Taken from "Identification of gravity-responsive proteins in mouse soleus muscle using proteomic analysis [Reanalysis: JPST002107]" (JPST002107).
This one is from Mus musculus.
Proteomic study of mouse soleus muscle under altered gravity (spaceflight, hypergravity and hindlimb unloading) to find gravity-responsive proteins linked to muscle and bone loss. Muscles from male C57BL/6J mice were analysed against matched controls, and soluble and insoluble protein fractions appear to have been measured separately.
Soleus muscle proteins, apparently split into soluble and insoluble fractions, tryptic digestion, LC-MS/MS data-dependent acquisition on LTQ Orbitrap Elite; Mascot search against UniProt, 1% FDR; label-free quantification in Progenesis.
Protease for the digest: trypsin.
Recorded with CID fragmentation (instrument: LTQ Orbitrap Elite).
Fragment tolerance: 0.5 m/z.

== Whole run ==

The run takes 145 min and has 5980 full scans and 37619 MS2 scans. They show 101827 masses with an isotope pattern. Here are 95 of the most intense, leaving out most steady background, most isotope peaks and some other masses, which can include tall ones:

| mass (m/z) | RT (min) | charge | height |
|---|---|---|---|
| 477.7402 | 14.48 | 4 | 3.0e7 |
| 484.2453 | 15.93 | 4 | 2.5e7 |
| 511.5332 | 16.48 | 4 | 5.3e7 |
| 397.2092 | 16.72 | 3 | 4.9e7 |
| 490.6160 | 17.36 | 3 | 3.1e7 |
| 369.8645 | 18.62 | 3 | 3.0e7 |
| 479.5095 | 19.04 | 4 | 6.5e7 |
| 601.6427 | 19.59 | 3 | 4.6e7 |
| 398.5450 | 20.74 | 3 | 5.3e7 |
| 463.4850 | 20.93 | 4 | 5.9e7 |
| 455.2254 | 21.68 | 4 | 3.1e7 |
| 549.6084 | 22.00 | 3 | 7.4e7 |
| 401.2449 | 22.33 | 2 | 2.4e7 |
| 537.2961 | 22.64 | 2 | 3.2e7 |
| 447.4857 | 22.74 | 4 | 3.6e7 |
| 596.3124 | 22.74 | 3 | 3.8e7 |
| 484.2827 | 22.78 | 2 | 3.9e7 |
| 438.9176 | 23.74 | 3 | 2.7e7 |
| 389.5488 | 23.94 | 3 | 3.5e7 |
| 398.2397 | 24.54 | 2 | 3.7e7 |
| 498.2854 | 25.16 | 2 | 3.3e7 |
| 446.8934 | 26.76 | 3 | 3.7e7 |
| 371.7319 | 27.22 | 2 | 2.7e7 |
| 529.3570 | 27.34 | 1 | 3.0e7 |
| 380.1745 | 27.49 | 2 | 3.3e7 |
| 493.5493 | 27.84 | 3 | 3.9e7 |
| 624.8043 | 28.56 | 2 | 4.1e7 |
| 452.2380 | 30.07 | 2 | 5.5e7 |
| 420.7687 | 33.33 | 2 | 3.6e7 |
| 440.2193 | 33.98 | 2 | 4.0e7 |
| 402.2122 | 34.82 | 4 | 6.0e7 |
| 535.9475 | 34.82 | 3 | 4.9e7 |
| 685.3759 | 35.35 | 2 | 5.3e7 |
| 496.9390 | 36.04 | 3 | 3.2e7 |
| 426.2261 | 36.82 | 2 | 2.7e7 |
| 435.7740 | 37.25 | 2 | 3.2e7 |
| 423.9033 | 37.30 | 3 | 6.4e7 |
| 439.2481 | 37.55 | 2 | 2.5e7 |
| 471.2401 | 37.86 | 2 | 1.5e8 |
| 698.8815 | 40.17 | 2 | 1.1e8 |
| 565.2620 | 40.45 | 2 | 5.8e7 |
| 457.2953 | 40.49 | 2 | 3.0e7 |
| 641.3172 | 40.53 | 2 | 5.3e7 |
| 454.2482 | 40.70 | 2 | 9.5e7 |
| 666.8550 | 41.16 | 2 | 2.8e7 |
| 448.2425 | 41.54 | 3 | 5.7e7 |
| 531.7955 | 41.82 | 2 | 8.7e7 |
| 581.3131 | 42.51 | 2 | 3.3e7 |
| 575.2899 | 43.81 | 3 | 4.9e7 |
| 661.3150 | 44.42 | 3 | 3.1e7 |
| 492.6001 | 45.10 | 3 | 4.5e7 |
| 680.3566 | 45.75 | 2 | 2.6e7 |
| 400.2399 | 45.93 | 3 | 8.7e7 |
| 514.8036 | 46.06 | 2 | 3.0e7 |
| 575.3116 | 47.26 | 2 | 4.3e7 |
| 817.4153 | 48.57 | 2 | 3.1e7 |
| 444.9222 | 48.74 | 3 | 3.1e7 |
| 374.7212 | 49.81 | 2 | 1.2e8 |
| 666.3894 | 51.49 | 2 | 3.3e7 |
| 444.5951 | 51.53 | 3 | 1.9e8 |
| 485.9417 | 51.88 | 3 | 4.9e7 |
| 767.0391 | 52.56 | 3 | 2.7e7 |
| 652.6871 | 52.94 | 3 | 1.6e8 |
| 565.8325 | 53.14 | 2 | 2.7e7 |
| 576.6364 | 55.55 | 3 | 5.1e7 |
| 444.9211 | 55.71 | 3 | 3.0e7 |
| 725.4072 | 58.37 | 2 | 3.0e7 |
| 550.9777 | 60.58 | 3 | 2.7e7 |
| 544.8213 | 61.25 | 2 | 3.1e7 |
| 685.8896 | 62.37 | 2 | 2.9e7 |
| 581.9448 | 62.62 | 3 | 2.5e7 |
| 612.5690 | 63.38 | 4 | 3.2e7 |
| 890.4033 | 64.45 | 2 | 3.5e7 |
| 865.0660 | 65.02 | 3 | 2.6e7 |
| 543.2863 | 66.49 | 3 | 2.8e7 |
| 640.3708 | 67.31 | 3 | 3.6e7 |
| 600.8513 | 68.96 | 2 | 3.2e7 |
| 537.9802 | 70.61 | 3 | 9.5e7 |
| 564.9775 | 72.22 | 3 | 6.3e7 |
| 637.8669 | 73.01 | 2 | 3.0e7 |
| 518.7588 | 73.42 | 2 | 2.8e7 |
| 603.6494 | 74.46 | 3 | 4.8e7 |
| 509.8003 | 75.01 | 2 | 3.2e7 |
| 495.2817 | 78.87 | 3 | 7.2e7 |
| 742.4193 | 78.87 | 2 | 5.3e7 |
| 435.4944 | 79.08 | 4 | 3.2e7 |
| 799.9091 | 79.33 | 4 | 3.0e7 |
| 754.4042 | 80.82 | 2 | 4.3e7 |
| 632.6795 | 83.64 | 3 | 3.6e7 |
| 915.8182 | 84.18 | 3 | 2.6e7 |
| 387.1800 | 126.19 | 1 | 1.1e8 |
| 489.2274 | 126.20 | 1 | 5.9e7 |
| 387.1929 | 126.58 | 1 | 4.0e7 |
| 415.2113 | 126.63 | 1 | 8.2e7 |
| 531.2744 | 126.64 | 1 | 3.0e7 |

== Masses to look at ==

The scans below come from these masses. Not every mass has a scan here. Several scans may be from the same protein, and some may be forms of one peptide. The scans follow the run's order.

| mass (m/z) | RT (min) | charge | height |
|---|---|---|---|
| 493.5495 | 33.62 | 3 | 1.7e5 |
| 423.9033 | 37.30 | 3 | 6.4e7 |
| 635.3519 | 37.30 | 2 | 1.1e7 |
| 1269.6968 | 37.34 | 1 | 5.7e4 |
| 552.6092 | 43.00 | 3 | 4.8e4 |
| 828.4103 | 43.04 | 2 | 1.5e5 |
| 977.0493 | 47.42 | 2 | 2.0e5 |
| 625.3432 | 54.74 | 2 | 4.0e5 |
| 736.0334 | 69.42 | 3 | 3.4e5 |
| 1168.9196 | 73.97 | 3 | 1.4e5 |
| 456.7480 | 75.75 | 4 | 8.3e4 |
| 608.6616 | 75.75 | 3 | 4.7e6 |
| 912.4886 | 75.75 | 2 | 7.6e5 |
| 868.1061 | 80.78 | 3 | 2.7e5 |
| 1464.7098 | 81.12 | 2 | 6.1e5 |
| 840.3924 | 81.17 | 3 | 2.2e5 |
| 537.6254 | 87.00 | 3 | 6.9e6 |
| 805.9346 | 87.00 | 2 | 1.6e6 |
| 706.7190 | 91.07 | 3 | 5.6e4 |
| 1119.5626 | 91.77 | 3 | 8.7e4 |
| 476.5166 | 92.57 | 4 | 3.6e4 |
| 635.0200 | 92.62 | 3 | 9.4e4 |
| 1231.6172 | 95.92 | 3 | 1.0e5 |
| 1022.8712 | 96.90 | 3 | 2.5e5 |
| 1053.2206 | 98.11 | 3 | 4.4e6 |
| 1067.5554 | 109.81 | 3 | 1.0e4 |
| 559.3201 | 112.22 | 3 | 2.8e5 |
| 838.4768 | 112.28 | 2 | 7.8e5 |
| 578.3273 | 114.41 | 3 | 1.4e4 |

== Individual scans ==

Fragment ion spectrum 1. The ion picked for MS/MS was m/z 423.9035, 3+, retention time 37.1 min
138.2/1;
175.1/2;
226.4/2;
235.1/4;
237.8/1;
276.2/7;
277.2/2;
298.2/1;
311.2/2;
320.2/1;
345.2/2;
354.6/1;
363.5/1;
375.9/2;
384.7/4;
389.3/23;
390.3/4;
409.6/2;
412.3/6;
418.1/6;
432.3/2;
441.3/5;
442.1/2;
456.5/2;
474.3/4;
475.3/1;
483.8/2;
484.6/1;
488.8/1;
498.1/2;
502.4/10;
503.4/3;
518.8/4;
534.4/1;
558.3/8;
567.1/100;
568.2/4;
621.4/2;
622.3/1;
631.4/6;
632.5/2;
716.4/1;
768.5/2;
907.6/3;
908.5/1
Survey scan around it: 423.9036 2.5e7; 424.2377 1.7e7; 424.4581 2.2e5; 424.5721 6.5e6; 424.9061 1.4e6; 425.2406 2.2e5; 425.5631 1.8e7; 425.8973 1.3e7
Assignments: 235.1 = b2 | 276.2 = y2 | 384.7 = b6^2+ | 389.3 = y3 | 390.3 = y3 13C | 418.1 = p-H2O^3+ | 441.3 = b7^2+ | 498.1 = b8^2+ | 502.4 = y4 | 503.4 = y4 13C | 567.1 = y9^2+ | 631.4 = y5 | 632.5 = y5 13C | 768.5 = b6 | 907.6 = y7 | 908.5 = y7 13C
Likeliest peptide: HPKFEEILTR (confident, 99%)

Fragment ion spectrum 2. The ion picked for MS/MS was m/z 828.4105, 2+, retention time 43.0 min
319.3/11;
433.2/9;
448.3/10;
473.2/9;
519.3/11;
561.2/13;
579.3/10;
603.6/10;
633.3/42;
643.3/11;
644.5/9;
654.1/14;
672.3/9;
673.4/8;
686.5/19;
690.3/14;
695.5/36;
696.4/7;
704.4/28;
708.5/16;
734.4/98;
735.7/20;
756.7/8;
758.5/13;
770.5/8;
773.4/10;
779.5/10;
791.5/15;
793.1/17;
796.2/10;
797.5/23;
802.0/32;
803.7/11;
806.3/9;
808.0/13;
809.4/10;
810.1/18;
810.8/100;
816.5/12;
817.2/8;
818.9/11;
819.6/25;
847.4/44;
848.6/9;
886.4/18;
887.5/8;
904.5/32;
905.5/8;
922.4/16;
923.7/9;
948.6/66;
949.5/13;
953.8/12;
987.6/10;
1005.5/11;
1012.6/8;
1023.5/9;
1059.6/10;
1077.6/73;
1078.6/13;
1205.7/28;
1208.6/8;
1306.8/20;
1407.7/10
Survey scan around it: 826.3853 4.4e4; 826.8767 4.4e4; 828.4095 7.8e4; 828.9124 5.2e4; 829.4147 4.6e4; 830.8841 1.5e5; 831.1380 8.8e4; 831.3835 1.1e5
Assignments: 319.3 = y3 | 433.2 = b4-H2O | 448.3 = y4 | 519.3 = y5 | 561.2 = b5-H2O | 579.3 = b5 | 603.6 = y11^2+ | 633.3 = y6 | 654.1 = y12^2+ | 690.3 = b6-H2O | 695.5 = y13-H2O^2+ | 704.4 = y13^2+ | 708.5 = b6 | 734.4 = y7 | 791.5 = b7-H2O | 809.4 = b7 | 819.6 = p-H2O^2+ | 847.4 = y8 | 848.6 = y8 13C | 904.5 = b8-H2O | 922.4 = b8 | 948.6 = y9 | 949.5 = y9 13C | 1005.5 = b9-H2O | 1023.5 = b9 | 1059.6 = y10-H2O | 1077.6 = y10 | 1078.6 = y10 13C | 1205.7 = y11 | 1208.6 = b11 | 1306.8 = y12 | 1407.7 = y13
Likeliest peptide: TFTTQETITNAETAK (confident, 99%)

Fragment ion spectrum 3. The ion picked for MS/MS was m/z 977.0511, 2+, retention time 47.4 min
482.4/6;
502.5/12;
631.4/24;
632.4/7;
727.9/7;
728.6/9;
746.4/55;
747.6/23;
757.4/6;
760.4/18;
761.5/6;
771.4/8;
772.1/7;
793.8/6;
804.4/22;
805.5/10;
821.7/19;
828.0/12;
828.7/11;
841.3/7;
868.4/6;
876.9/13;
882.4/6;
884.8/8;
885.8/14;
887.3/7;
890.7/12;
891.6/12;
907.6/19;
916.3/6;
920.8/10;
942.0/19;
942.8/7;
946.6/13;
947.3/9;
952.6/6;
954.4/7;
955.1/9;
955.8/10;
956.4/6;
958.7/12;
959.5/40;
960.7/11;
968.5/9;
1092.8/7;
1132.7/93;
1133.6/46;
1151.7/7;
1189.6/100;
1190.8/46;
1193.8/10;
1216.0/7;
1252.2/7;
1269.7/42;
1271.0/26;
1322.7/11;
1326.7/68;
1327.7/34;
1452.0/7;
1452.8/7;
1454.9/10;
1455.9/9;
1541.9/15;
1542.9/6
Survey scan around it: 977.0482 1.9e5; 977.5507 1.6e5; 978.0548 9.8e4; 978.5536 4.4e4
Assignments: 502.5 = y4 | 631.4 = y5 | 632.4 = y5 13C | 727.9 = y11^2+ | 760.4 = y6 | 761.5 = y6 13C | 771.4 = y12^2+ | 804.4 = b7-NH3 | 805.5 = b7-NH3 13C | 828.0 = y13^2+ | 907.6 = y7 | 920.8 = y15^2+ | 1132.7 = y9 | 1133.6 = y9 13C | 1193.8 = b10 | 1269.7 = y10 | 1322.7 = b11 | 1452.0 = b12 | 1452.8 = b12 13C | 1454.9 = y11 | 1455.9 = y11 13C | 1541.9 = y12 | 1542.9 = y12 13C
Likeliest peptide: LANLSK[Carbamidomethyl]HPKFEEILTR (unlikely, 30%); or LANLSKH[Carbamidomethyl]PKFEEILTR (unlikely, 25%); or LANLSKHPK[Carbamidomethyl]FEEILTR (unlikely, 20%); or none of these (unlikely, 25%)

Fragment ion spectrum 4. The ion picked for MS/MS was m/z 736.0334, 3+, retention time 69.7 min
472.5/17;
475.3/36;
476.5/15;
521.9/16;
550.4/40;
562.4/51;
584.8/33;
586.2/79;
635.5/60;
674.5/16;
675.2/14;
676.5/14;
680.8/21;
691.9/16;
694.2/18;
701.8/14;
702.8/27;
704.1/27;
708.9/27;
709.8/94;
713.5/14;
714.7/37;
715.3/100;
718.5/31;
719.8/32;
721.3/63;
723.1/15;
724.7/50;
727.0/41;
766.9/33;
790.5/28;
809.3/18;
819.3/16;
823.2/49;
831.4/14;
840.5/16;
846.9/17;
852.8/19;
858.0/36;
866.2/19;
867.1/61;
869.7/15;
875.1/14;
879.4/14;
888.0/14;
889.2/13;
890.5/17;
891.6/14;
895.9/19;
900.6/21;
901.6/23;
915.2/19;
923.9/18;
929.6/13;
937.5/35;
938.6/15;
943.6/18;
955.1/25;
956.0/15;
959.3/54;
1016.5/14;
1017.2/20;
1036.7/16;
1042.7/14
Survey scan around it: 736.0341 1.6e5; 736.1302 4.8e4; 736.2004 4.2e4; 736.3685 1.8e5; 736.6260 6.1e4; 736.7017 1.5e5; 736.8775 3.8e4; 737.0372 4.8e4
Assignments: 472.5 = b10^2+ | 475.3 = y4 | 476.5 = y4 13C | 521.9 = b11^2+ | 550.4 = b12^2+ | 562.4 = y5 | 586.2 = b13^2+ | 635.5 = b14^2+ | 675.2 = y6 | 708.9 = b15^2+ | 790.5 = y7 | 823.2 = b17^2+ | 937.5 = y8 | 938.6 = y8 13C | 943.6 = b10 | 959.3 = b20^2+ | 1036.7 = y9 | 1042.7 = b11
Likeliest peptide: [Carbamidomethyl]-RGTGGVDTAAVGAVFDISNADR (likely, 65%); or RGTGGVD[Carbamidomethyl]TAAVGAVFDISNADR (unlikely, 5%); or none of these (unlikely, 30%)

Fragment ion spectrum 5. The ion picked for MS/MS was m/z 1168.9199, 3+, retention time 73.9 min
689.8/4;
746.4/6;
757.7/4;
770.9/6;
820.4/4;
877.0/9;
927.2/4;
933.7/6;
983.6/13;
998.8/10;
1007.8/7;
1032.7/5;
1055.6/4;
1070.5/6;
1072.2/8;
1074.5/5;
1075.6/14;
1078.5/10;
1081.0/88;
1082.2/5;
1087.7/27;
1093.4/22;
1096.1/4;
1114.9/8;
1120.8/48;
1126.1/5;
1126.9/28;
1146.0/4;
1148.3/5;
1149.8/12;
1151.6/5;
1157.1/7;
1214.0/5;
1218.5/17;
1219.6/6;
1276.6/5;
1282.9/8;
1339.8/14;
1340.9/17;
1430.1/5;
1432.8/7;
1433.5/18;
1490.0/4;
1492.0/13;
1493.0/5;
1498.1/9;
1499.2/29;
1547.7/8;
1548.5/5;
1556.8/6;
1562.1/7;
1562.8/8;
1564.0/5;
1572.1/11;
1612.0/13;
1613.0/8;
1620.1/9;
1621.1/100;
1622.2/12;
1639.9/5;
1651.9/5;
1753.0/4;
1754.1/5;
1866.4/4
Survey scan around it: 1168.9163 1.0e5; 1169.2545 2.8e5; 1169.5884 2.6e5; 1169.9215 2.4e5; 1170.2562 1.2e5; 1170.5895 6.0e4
Assignments: 746.4 = y15^2+ | 770.9 = b13^2+ | 820.4 = b14^2+ | 877.0 = y17^2+ or b15^2+ | 933.7 = y18^2+ | 1070.5 = b9 | 1081.0 = y29^3+ or y11 | 1093.4 = y21^2+ | 1149.8 = y22^2+ | 1218.5 = y23^2+ | 1339.8 = y25^2+ | 1432.8 = y26^2+ | 1492.0 = y15 | 1493.0 = y15 13C | 1498.1 = y27^2+ | 1562.1 = b29^2+ | 1562.8 = y28-H2O^2+ | 1572.1 = y28^2+ | 1620.1 = y29^2+ | 1639.9 = b14 | 1651.9 = y16
Likeliest peptide: AGHPFMWNEHLGYVLTC[Carbamidomethyl]PSNLGTGLRGGVHVK (confident, 99%)

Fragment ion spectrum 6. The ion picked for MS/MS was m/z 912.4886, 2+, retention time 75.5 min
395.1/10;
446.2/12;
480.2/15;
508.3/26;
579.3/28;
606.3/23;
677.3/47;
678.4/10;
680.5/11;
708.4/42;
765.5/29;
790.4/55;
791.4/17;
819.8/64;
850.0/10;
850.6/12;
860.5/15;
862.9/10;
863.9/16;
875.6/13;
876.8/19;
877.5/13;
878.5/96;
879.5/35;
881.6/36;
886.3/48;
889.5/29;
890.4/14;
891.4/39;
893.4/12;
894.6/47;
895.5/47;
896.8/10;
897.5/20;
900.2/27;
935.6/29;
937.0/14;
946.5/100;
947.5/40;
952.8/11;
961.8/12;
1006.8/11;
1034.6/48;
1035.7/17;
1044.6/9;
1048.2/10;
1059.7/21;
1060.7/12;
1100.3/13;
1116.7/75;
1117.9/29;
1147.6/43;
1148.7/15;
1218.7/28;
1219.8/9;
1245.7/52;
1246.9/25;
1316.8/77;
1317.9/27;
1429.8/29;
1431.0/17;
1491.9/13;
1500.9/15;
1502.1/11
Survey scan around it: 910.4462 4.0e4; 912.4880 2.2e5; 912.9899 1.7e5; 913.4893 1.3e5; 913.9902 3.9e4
Assignments: 395.1 = b4 | 446.2 = y4 | 508.3 = b5 | 579.3 = b6 | 606.3 = y5 | 677.3 = y6 | 678.4 = y6 13C | 680.5 = a7 | 708.4 = b7 | 765.5 = b8 | 790.4 = y7 | 791.4 = y7 13C | 819.8 = y16^2+ | 860.5 = b9-H2O | 878.5 = b9 | 879.5 = b9 13C | 889.5 = y8 | 890.4 = y8 13C | 935.6 = b10 | 946.5 = y9 | 947.5 = y9 13C | 1034.6 = b11 | 1035.7 = b11 13C | 1059.7 = y10 | 1060.7 = y10 13C | 1116.7 = y11 | 1147.6 = b12 | 1148.7 = b12 13C | 1218.7 = b13 | 1219.8 = b13 13C | 1245.7 = y12 | 1246.9 = y12 13C | 1316.8 = y13 | 1317.9 = y13 13C | 1429.8 = y14 | 1431.0 = y14 13C | 1491.9 = b15 | 1500.9 = y15 | 1502.1 = y15 13C
Likeliest peptide: VSHALAEGLGVIAC[Carbamidomethyl]IGEK (confident, 99%)

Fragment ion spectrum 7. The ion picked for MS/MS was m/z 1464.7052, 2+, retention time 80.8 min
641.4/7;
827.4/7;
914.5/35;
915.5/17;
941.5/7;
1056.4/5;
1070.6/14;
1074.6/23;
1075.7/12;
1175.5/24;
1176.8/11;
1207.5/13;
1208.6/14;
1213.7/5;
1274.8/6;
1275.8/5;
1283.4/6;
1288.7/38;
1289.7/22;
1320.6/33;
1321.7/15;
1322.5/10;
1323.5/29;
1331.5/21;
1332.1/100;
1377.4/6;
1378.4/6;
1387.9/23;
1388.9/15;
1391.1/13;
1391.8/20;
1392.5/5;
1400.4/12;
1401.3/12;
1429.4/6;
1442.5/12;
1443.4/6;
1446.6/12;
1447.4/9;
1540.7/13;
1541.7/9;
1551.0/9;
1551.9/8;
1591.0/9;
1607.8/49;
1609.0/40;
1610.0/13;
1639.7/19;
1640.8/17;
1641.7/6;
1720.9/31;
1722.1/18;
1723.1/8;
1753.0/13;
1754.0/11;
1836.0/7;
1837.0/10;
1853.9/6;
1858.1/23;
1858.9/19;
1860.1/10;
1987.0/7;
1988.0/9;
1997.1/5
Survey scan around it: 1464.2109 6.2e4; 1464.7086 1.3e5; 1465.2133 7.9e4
Assignments: 641.4 = b6 | 827.4 = b7 | 914.5 = y9 | 915.5 = y9 13C | 941.5 = b8 | 1070.6 = b9 | 1074.6 = y10 | 1075.7 = y10 13C | 1175.5 = y11 | 1207.5 = b10 | 1288.7 = y12 | 1289.7 = y12 13C | 1320.6 = b11 | 1321.7 = b11 13C | 1332.1 = y23^2+ | 1387.9 = y13 | 1388.9 = y13 13C | 1400.4 = y24^2+ | 1540.7 = b13 | 1541.7 = b13 13C | 1551.0 = y14 | 1551.9 = y14 13C | 1607.8 = y15 | 1639.7 = b14 | 1640.8 = b14 13C | 1720.9 = y16 | 1753.0 = b15 | 1754.0 = b15 13C | 1836.0 = b16-H2O | 1853.9 = b16 | 1858.1 = y17 | 1987.0 = y18 | 1988.0 = y18 13C | 1997.1 = b17-NH3
Likeliest peptide: AGHPFMWNEHLGYVLTC[Carbamidomethyl]PSNLGTGLR as its M+1 isotope (likely, 70%); or AGHPFMWNEHLGYVLTC[Carbamidomethyl]PSN[Deamidated]LGTGLR (unlikely, 5%); or none of these (unlikely, 25%)

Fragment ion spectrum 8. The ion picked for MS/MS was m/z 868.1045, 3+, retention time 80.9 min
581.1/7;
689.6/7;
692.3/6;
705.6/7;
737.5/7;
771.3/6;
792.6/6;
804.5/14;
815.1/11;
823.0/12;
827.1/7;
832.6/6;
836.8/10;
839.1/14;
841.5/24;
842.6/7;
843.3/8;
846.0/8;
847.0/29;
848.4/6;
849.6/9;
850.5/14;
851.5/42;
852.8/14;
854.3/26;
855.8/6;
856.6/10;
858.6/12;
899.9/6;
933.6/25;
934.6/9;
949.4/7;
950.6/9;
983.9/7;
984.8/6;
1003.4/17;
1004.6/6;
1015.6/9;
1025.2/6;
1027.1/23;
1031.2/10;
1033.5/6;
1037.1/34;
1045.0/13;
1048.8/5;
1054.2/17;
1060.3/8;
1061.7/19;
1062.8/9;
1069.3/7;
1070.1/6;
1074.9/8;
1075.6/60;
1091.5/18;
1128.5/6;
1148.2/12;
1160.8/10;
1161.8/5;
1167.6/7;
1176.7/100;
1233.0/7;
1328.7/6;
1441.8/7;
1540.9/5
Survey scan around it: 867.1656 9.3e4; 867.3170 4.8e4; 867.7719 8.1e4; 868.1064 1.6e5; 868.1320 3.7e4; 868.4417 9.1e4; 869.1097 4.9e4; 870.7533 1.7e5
Assignments: none made
Likeliest peptide: no reliable match

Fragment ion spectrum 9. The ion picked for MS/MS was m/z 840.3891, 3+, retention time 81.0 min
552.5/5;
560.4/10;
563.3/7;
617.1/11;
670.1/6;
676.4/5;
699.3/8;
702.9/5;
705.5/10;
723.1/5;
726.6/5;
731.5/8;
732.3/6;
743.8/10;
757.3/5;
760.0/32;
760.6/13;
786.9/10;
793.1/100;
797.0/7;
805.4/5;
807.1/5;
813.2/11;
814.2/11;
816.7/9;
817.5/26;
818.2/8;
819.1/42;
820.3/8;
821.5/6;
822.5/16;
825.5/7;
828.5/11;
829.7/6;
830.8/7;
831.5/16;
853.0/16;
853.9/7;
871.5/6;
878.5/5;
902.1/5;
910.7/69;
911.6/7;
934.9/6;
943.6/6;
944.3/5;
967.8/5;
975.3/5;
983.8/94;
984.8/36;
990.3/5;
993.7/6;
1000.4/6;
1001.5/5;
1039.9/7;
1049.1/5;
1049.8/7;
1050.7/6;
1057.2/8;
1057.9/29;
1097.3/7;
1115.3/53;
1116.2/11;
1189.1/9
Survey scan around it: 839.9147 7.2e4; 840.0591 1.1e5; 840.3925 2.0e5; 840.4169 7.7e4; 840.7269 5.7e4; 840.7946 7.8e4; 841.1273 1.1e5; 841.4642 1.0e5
Assignments: 560.4 = y10^2+ | 563.3 = y5 | 617.1 = y11^2+ | 676.4 = y6 | 699.3 = b6 | 702.9 = y13^2+ | 705.5 = y20^3+ | 731.5 = y14^2+ | 743.8 = b15^2+ or y21^3+ | 760.0 = y15^2+ | 793.1 = b16^2+ or y22^3+ | 805.4 = y7 | 814.2 = b7 | 816.7 = y23^3+ | 817.5 = y16^2+ | 853.0 = y17^2+ | 910.7 = y18^2+ | 983.8 = y19^2+ | 1000.4 = b9 | 1001.5 = b9 13C | 1057.9 = y20^2+ or b21^2+ | 1115.3 = y21^2+
Likeliest peptide: AAFDM[Oxidation]FDADGGGDISVKELGTVMR as its M+1 isotope (probable, 90%)

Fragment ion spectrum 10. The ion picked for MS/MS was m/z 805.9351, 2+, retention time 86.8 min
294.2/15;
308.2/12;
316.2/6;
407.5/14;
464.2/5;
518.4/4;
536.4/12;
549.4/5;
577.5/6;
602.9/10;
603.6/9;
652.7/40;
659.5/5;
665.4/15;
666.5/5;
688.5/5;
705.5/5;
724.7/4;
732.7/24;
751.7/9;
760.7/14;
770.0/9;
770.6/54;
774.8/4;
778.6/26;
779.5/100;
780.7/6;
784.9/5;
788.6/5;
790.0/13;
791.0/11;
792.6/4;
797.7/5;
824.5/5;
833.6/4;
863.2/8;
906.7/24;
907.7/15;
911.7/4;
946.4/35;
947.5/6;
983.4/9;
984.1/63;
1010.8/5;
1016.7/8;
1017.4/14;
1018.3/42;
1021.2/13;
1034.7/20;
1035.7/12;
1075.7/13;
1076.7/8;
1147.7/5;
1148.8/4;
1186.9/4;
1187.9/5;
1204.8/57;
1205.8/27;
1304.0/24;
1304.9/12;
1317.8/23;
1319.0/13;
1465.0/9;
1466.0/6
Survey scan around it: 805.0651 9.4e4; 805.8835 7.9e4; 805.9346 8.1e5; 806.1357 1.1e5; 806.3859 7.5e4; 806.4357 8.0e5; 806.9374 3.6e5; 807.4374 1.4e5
Assignments: 294.2 = y2 | 308.2 = b2 | 407.5 = y3 | 464.2 = b4 | 518.4 = y4-H2O | 536.4 = y4 | 549.4 = a5 | 577.5 = b5 | 602.9 = y10^2+ or b10^2+ | 652.7 = y11^2+ | 659.5 = b11^2+ | 665.4 = y5 | 666.5 = y5 13C | 688.5 = b6-NH3 | 705.5 = b6 | 732.7 = y12^2+ | 778.6 = y6 | 833.6 = b7 | 906.7 = y7 | 907.7 = y7 13C | 1016.7 = y8-H2O | 1034.7 = y8 | 1035.7 = y8 13C | 1075.7 = b9 | 1076.7 = b9 13C | 1147.7 = y9 | 1148.8 = y9 13C | 1186.9 = y10-H2O | 1204.8 = y10 | 1205.8 = y10 13C | 1304.0 = y11 | 1304.9 = y11 13C | 1317.8 = b11 | 1319.0 = b11 13C | 1465.0 = b12 | 1466.0 = b12 13C
Likeliest peptide: FC[Carbamidomethyl]VGLQKIEEIFK (confident, 99%)

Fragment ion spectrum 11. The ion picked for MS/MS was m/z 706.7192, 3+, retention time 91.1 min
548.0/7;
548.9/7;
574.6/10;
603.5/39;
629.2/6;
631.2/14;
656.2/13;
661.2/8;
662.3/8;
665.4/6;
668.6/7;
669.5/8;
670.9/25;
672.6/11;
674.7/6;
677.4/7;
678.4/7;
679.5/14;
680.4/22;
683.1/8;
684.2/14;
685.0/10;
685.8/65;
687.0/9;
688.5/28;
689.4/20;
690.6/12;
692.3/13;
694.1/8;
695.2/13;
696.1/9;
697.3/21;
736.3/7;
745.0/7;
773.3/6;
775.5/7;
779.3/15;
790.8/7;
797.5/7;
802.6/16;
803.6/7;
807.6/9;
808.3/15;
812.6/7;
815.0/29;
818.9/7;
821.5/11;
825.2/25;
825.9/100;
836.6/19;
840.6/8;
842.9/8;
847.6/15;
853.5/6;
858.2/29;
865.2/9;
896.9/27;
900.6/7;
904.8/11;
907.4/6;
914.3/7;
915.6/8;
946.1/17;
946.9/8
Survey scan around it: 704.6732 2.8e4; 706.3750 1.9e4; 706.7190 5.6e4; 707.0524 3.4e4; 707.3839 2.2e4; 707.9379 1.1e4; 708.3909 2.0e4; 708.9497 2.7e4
Assignments: 775.5 = y13^2+ | 797.5 = b7 | 802.6 = y7 | 803.6 = y7 13C | 865.2 = b15^2+ | 915.6 = y8 | 946.1 = y16^2+
Likeliest peptide: NLVNKEVMQM[Oxidation]LVELAKSR (possible, 50%); or NLVNKEVM[Oxidation]QMLVELAKSR (unlikely, 35%)

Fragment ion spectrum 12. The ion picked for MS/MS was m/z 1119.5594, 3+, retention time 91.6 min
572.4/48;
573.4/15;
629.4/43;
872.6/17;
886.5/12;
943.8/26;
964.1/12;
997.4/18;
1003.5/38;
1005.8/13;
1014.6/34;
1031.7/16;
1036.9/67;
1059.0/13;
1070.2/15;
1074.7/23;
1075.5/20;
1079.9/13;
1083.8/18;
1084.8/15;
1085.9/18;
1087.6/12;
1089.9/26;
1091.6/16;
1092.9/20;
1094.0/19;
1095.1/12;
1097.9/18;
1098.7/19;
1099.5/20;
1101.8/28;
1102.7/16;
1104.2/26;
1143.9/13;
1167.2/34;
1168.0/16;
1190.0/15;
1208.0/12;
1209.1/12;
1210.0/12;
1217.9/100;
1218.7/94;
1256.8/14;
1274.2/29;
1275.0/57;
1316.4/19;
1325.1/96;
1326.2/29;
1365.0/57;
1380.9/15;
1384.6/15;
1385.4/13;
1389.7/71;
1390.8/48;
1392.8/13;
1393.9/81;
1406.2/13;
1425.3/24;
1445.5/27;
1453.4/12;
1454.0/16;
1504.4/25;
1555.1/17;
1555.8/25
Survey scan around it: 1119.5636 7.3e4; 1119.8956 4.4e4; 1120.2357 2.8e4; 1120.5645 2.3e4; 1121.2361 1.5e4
Assignments: 572.4 = y6 | 573.4 = y6 13C | 886.5 = y9 | 1003.5 = y27^3+ | 1036.9 = y28^3+ | 1217.9 = y22^2+ | 1275.0 = y23^2+ | 1325.1 = y24^2+ | 1389.7 = y25^2+ | 1454.0 = y26^2+ | 1504.4 = y27^2+ | 1555.1 = y28^2+
Likeliest peptide: TFTTQETITNAETAK[Carboxymethyl]EWFLEAAKDPSAVAK (unlikely, 25%); or TFTTQETITNAETAKEWFLEAAK[Carboxymethyl]DPSAVAK (unlikely, 5%); or none of these (likely, 70%)

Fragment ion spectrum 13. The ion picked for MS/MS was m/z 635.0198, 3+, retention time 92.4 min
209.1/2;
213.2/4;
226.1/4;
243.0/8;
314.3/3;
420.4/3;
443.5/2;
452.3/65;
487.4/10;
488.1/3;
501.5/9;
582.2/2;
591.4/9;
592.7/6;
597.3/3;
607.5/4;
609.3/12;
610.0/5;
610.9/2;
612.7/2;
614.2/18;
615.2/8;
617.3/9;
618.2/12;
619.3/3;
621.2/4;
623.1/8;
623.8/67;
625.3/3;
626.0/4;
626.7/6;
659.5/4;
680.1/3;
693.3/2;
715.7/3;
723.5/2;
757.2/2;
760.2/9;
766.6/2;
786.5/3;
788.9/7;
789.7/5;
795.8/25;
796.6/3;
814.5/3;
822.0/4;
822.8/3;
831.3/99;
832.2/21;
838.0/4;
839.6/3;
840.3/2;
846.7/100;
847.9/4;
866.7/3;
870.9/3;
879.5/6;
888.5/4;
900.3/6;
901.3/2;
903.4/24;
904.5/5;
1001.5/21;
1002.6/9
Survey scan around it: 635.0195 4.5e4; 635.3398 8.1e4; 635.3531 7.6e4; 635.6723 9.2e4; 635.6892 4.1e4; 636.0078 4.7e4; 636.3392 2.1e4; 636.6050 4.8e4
Assignments: 226.1 = b2-NH3 | 243.0 = b2 | 623.8 = b11^2+ | 760.2 = y12^2+ | 795.8 = y13^2+ | 831.3 = y14^2+
Likeliest peptide: NQAADQITKLYHLFLK (probable, 90%)

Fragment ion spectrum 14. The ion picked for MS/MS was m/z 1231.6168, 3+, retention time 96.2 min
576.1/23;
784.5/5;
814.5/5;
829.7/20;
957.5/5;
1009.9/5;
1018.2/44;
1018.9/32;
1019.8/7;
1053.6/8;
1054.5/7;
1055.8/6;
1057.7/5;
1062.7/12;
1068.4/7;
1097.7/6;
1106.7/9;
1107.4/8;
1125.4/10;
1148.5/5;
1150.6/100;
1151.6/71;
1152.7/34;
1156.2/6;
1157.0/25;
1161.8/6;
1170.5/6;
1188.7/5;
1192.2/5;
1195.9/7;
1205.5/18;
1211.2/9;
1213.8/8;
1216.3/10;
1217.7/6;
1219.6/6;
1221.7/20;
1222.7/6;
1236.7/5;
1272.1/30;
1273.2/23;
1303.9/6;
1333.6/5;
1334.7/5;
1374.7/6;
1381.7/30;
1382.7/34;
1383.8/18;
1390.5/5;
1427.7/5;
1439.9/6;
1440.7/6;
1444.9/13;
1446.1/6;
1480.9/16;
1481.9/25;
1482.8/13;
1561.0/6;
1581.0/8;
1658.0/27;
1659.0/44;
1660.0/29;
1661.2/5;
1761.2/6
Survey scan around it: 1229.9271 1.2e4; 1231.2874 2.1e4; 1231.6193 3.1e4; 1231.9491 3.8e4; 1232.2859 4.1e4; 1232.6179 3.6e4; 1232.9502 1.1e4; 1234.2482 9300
Assignments: 576.1 = y10^2+ | 784.5 = y6 | 814.5 = b7 | 829.7 = b15^2+ | 957.5 = b8-NH3 | 1018.2 = y19^2+ | 1053.6 = y9 | 1054.5 = y9 13C | 1097.7 = b21-H2O^2+ | 1106.7 = b21^2+ | 1150.6 = y10 | 1151.6 = y10 13C | 1156.2 = b22^2+ | 1188.7 = b10 | 1195.9 = y23^2+ | 1221.7 = y11 | 1222.7 = y11 13C | 1272.1 = b24^2+ | 1381.7 = y12 | 1439.9 = y27^2+ | 1444.9 = b13 | 1480.9 = y13 | 1658.0 = b15
Likeliest peptide: KC[Carbamidomethyl]LGELIC[Carbamidomethyl]TLNAANVPAGTEVVC[Carbamidomethyl]APPTAYIDFAR as its M+1 isotope (likely, 70%); or KC[Carbamidomethyl]LGELIC[Carbamidomethyl]TLN[Deamidated]AANVPAGTEVVC[Carbamidomethyl]APPTAYIDFAR (unlikely, 10%); or KC[Carbamidomethyl]LGELIC[Carbamidomethyl]TLNAAN[Deamidated]VPAGTEVVC[Carbamidomethyl]APPTAYIDFAR (unlikely, 5%); or none of these (unlikely, 15%)

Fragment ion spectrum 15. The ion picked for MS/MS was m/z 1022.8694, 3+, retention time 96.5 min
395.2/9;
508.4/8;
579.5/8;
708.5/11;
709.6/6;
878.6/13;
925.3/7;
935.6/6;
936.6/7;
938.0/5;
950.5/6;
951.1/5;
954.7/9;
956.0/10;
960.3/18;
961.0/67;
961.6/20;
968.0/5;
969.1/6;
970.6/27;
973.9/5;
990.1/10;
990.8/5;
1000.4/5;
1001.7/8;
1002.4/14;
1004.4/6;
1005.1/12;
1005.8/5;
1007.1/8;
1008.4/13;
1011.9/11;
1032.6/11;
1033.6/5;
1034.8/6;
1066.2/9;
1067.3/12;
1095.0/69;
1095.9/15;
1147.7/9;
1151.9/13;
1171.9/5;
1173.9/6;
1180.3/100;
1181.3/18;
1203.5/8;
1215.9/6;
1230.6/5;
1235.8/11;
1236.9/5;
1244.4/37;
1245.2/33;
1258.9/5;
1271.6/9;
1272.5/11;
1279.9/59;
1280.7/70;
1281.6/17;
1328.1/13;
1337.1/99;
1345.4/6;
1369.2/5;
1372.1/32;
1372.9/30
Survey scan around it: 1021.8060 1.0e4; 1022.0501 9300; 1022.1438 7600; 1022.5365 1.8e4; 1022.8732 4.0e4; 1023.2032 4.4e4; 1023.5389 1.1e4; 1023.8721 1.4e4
Assignments: 395.2 = b4 | 508.4 = b5 | 579.5 = b6 | 708.5 = b7 | 709.6 = b7 13C | 878.6 = b9 | 935.6 = b10 | 960.3 = b19^2+ or y17^2+ | 961.0 = y27^3+ | 1032.6 = y9 | 1033.6 = y9 13C | 1066.2 = y19^2+ | 1095.0 = y20^2+ | 1147.7 = b12 or y10 | 1244.4 = y23^2+ | 1279.9 = y24^2+ | 1345.4 = b26^2+ | 1372.1 = y26^2+
Likeliest peptide: VSHALAEGLGVIAC[Carbamidomethyl]IGEKLDEREAGITEK as its M+1 isotope (unlikely, 15%); or VSHALAEGLGVIAC[Carbamidomethyl]IGEKLDER[Deamidated]EAGITEK (unlikely, 10%); or none of these (likely, 75%)

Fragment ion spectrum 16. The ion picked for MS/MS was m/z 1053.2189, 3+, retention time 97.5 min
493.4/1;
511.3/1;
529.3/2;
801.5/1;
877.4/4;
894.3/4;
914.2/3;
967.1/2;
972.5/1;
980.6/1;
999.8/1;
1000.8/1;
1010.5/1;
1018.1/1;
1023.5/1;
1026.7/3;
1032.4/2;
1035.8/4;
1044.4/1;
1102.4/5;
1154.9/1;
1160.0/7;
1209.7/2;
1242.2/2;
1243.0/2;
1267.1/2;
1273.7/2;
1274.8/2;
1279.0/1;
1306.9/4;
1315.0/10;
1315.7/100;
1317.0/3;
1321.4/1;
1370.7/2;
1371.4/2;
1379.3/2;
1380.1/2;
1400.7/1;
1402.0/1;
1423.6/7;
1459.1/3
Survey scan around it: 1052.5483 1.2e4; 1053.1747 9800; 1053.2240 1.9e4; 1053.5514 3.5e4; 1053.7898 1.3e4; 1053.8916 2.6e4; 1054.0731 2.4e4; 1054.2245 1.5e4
Assignments: 529.3 = b5 | 877.4 = y25^3+ | 894.3 = y17^2+ | 1102.4 = y21^2+ | 1160.0 = y22^2+ | 1209.7 = y23^2+ | 1315.0 = y25^2+
Likeliest peptide: ELASQPDVDGFLVGGASLKPEFVDIINAKQ (probable, 90%)

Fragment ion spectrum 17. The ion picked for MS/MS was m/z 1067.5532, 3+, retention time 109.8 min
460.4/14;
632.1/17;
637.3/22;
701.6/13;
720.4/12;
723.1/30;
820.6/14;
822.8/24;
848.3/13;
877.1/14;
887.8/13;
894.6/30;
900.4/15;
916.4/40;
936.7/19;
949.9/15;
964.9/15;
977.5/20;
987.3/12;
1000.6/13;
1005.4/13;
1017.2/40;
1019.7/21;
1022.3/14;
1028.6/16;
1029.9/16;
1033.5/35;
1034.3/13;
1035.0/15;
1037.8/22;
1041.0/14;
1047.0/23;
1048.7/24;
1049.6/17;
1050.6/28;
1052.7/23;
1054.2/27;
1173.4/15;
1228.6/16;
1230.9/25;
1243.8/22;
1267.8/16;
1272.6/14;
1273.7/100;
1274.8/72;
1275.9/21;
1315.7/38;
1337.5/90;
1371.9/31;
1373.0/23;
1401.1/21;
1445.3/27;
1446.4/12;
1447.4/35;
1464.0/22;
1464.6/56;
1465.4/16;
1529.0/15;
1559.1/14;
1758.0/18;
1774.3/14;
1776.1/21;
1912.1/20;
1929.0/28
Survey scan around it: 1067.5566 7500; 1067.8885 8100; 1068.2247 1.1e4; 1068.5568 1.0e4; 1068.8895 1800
Assignments: 460.4 = y4 | 723.1 = y12^2+ | 822.8 = b17^2+ | 900.4 = y8 | 964.9 = b19^2+ | 987.3 = y28^3+ | 1230.9 = y23^2+ | 1272.6 = b12 | 1273.7 = y11 | 1274.8 = y11 13C | 1401.1 = y26^2+ | 1464.0 = b28^2+ | 1912.1 = y18-NH3 | 1929.0 = y18
Likeliest peptide: ELASQPDVDGFLVGGASLK[Carbamyl]PEFVDIINAKQ (possible, 40%); or none of these (possible, 60%)

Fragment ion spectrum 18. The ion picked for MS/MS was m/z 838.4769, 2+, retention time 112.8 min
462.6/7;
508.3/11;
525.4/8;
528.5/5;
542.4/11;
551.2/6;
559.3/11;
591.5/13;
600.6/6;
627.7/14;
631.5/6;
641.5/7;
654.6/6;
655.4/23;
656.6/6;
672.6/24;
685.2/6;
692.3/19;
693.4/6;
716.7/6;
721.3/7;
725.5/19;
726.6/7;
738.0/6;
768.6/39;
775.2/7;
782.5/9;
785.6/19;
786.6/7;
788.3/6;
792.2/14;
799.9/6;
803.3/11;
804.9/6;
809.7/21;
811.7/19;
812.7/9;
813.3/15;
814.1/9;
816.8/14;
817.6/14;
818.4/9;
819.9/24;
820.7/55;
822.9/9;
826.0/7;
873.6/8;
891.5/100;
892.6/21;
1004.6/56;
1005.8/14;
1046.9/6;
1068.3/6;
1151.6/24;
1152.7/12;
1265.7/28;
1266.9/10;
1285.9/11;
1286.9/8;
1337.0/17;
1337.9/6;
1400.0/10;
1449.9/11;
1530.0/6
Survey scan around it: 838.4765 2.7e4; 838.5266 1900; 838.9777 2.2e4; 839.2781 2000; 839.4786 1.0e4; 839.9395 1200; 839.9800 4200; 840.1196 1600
Assignments: 462.6 = y4 | 508.3 = b5-NH3 | 525.4 = b5 | 591.5 = y5 | 654.6 = b6-H2O | 655.4 = b6-NH3 | 656.6 = b6-NH3 13C | 672.6 = b6 | 692.3 = y6 | 693.4 = y6 13C | 725.5 = y13^2+ | 768.6 = b7-NH3 | 785.6 = b7 | 786.6 = b7 13C | 820.7 = y7 | 873.6 = y8-H2O | 891.5 = y8 | 892.6 = y8 13C | 1004.6 = y9 | 1005.8 = y9 13C | 1151.6 = y10 | 1152.7 = y10 13C | 1265.7 = y11 | 1266.9 = y11 13C | 1285.9 = b12 | 1286.9 = b12 13C | 1337.0 = y12 | 1337.9 = y12 13C | 1449.9 = y13 | 1530.0 = b14
Likeliest peptide: ILLANFLAQTEALMK (confident, 99%)

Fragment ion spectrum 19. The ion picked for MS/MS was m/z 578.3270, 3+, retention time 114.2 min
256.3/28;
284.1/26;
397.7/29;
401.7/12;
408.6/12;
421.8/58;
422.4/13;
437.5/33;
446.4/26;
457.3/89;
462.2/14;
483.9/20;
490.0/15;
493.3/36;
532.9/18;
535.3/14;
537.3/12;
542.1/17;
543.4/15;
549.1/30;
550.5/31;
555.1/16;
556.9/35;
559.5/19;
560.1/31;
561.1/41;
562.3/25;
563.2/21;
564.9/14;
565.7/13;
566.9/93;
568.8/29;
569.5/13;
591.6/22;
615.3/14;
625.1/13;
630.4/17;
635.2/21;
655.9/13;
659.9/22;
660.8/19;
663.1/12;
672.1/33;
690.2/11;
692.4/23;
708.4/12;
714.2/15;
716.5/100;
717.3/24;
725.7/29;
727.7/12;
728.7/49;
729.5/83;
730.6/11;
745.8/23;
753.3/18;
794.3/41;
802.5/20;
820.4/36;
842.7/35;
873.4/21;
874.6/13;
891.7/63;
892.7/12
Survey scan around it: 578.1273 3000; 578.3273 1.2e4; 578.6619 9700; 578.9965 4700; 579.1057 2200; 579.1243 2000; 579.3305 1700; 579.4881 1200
Against scan 18, the neutral mass is about 57.02 Da heavier. The peaks in common include that scan's y5, y6, y7, y8 and y13^2+. Moved by the same mass: that scan's b6 to 729.5, b7 to 842.7.
Assignments: 256.3 = a2 | 421.8 = b7^2+ | 446.4 = y8^2+ | 457.3 = b8^2+ | 591.6 = y5 | 672.1 = b12^2+ | 692.4 = y6 | 725.7 = y13^2+ | 728.7 = b13^2+ | 729.5 = b6 | 730.6 = b6 13C | 794.3 = b14^2+ | 820.4 = y7 | 842.7 = b7 | 891.7 = y8 | 892.7 = y8 13C
Likeliest peptide: [Carbamidomethyl]-ILLANFLAQTEALMK (possible, 60%); or none of these (possible, 40%)

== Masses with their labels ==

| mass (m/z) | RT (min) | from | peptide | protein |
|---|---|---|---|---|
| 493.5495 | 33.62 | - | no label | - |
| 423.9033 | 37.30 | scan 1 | HPKFEEILTR | Ckm |
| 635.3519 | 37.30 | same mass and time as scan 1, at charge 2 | HPKFEEILTR | Ckm |
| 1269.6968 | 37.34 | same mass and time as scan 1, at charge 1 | HPKFEEILTR | Ckm |
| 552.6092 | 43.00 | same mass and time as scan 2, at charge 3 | TFTTQETITNAETAK | Gpi |
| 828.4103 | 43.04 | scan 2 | TFTTQETITNAETAK | Gpi |
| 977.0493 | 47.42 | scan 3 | LANLSK[Carbamidomethyl]HPKFEEILTR (only a guess) | Ckm, if the peptide is right |
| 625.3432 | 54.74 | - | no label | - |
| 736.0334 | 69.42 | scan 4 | [Carbamidomethyl]-RGTGGVDTAAVGAVFDISNADR (uncertain) | Ckm, if the peptide is right |
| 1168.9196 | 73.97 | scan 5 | AGHPFMWNEHLGYVLTC[Carbamidomethyl]PSNLGTGLRGGVHVK | Ckm |
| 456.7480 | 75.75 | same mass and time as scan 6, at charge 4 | VSHALAEGLGVIAC[Carbamidomethyl]IGEK | Tpi1 |
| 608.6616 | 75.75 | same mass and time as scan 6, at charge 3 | VSHALAEGLGVIAC[Carbamidomethyl]IGEK | Tpi1 |
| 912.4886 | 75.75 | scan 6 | VSHALAEGLGVIAC[Carbamidomethyl]IGEK | Tpi1 |
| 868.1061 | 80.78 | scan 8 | no label | - |
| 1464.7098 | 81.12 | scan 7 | AGHPFMWNEHLGYVLTC[Carbamidomethyl]PSNLGTGLR as its M+1 isotope (uncertain) | Ckm, if the peptide is right |
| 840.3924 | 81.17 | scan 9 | AAFDM[Oxidation]FDADGGGDISVKELGTVMR as its M+1 isotope | Tnnc2 |
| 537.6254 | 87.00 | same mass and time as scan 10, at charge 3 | FC[Carbamidomethyl]VGLQKIEEIFK | Ckm |
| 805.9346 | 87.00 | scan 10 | FC[Carbamidomethyl]VGLQKIEEIFK | Ckm |
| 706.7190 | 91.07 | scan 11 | NLVNKEVMQM[Oxidation]LVELAKSR (site uncertain) | Gpi |
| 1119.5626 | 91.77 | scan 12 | TFTTQETITNAETAK[Carboxymethyl]EWFLEAAKDPSAVAK (only a guess) | Gpi, if the peptide is right |
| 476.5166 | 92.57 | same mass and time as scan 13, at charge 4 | NQAADQITKLYHLFLK | Suclg2 |
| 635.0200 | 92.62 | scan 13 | NQAADQITKLYHLFLK | Suclg2 |
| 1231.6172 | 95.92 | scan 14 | KC[Carbamidomethyl]LGELIC[Carbamidomethyl]TLNAANVPAGTEVVC[Carbamidomethyl]APPTAYIDFAR as its M+1 isotope (modification uncertain) | Tpi1 |
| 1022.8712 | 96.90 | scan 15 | VSHALAEGLGVIAC[Carbamidomethyl]IGEKLDEREAGITEK as its M+1 isotope (only a guess) | Tpi1, if the peptide is right |
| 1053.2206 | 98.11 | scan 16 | ELASQPDVDGFLVGGASLKPEFVDIINAKQ | Tpi1 |
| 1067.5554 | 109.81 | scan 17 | ELASQPDVDGFLVGGASLK[Carbamyl]PEFVDIINAKQ (only a guess) | Tpi1, if the peptide is right |
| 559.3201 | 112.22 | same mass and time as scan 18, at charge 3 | ILLANFLAQTEALMK | Gpi |
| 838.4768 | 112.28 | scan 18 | ILLANFLAQTEALMK | Gpi |
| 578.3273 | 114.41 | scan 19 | [Carbamidomethyl]-ILLANFLAQTEALMK (uncertain) | Gpi, if the peptide is right |

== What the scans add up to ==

- Scans 1, 5 and 10: 3 peptides of Creatine kinase M-type (Ckm, P07310). These scans cover residues 253-265, 267-298 and 305-314 of its 381 residues. Scans 3, 4 and 7 may belong here too.
- Scans 2, 11 and 18: 3 peptides of Glucose-6-phosphate isomerase (Gpi, P06745). These scans cover residues 58-75, 212-226 and 424-438 of its 558 residues. Scans 12 and 19 may belong here too.
- Scans 6, 14 and 16: 3 peptides of Triosephosphate isomerase (Tpi1, P17751). These scans cover residues 20-53, 114-131 and 220-249 of its 249 residues. Scans 15 and 17 may belong here too.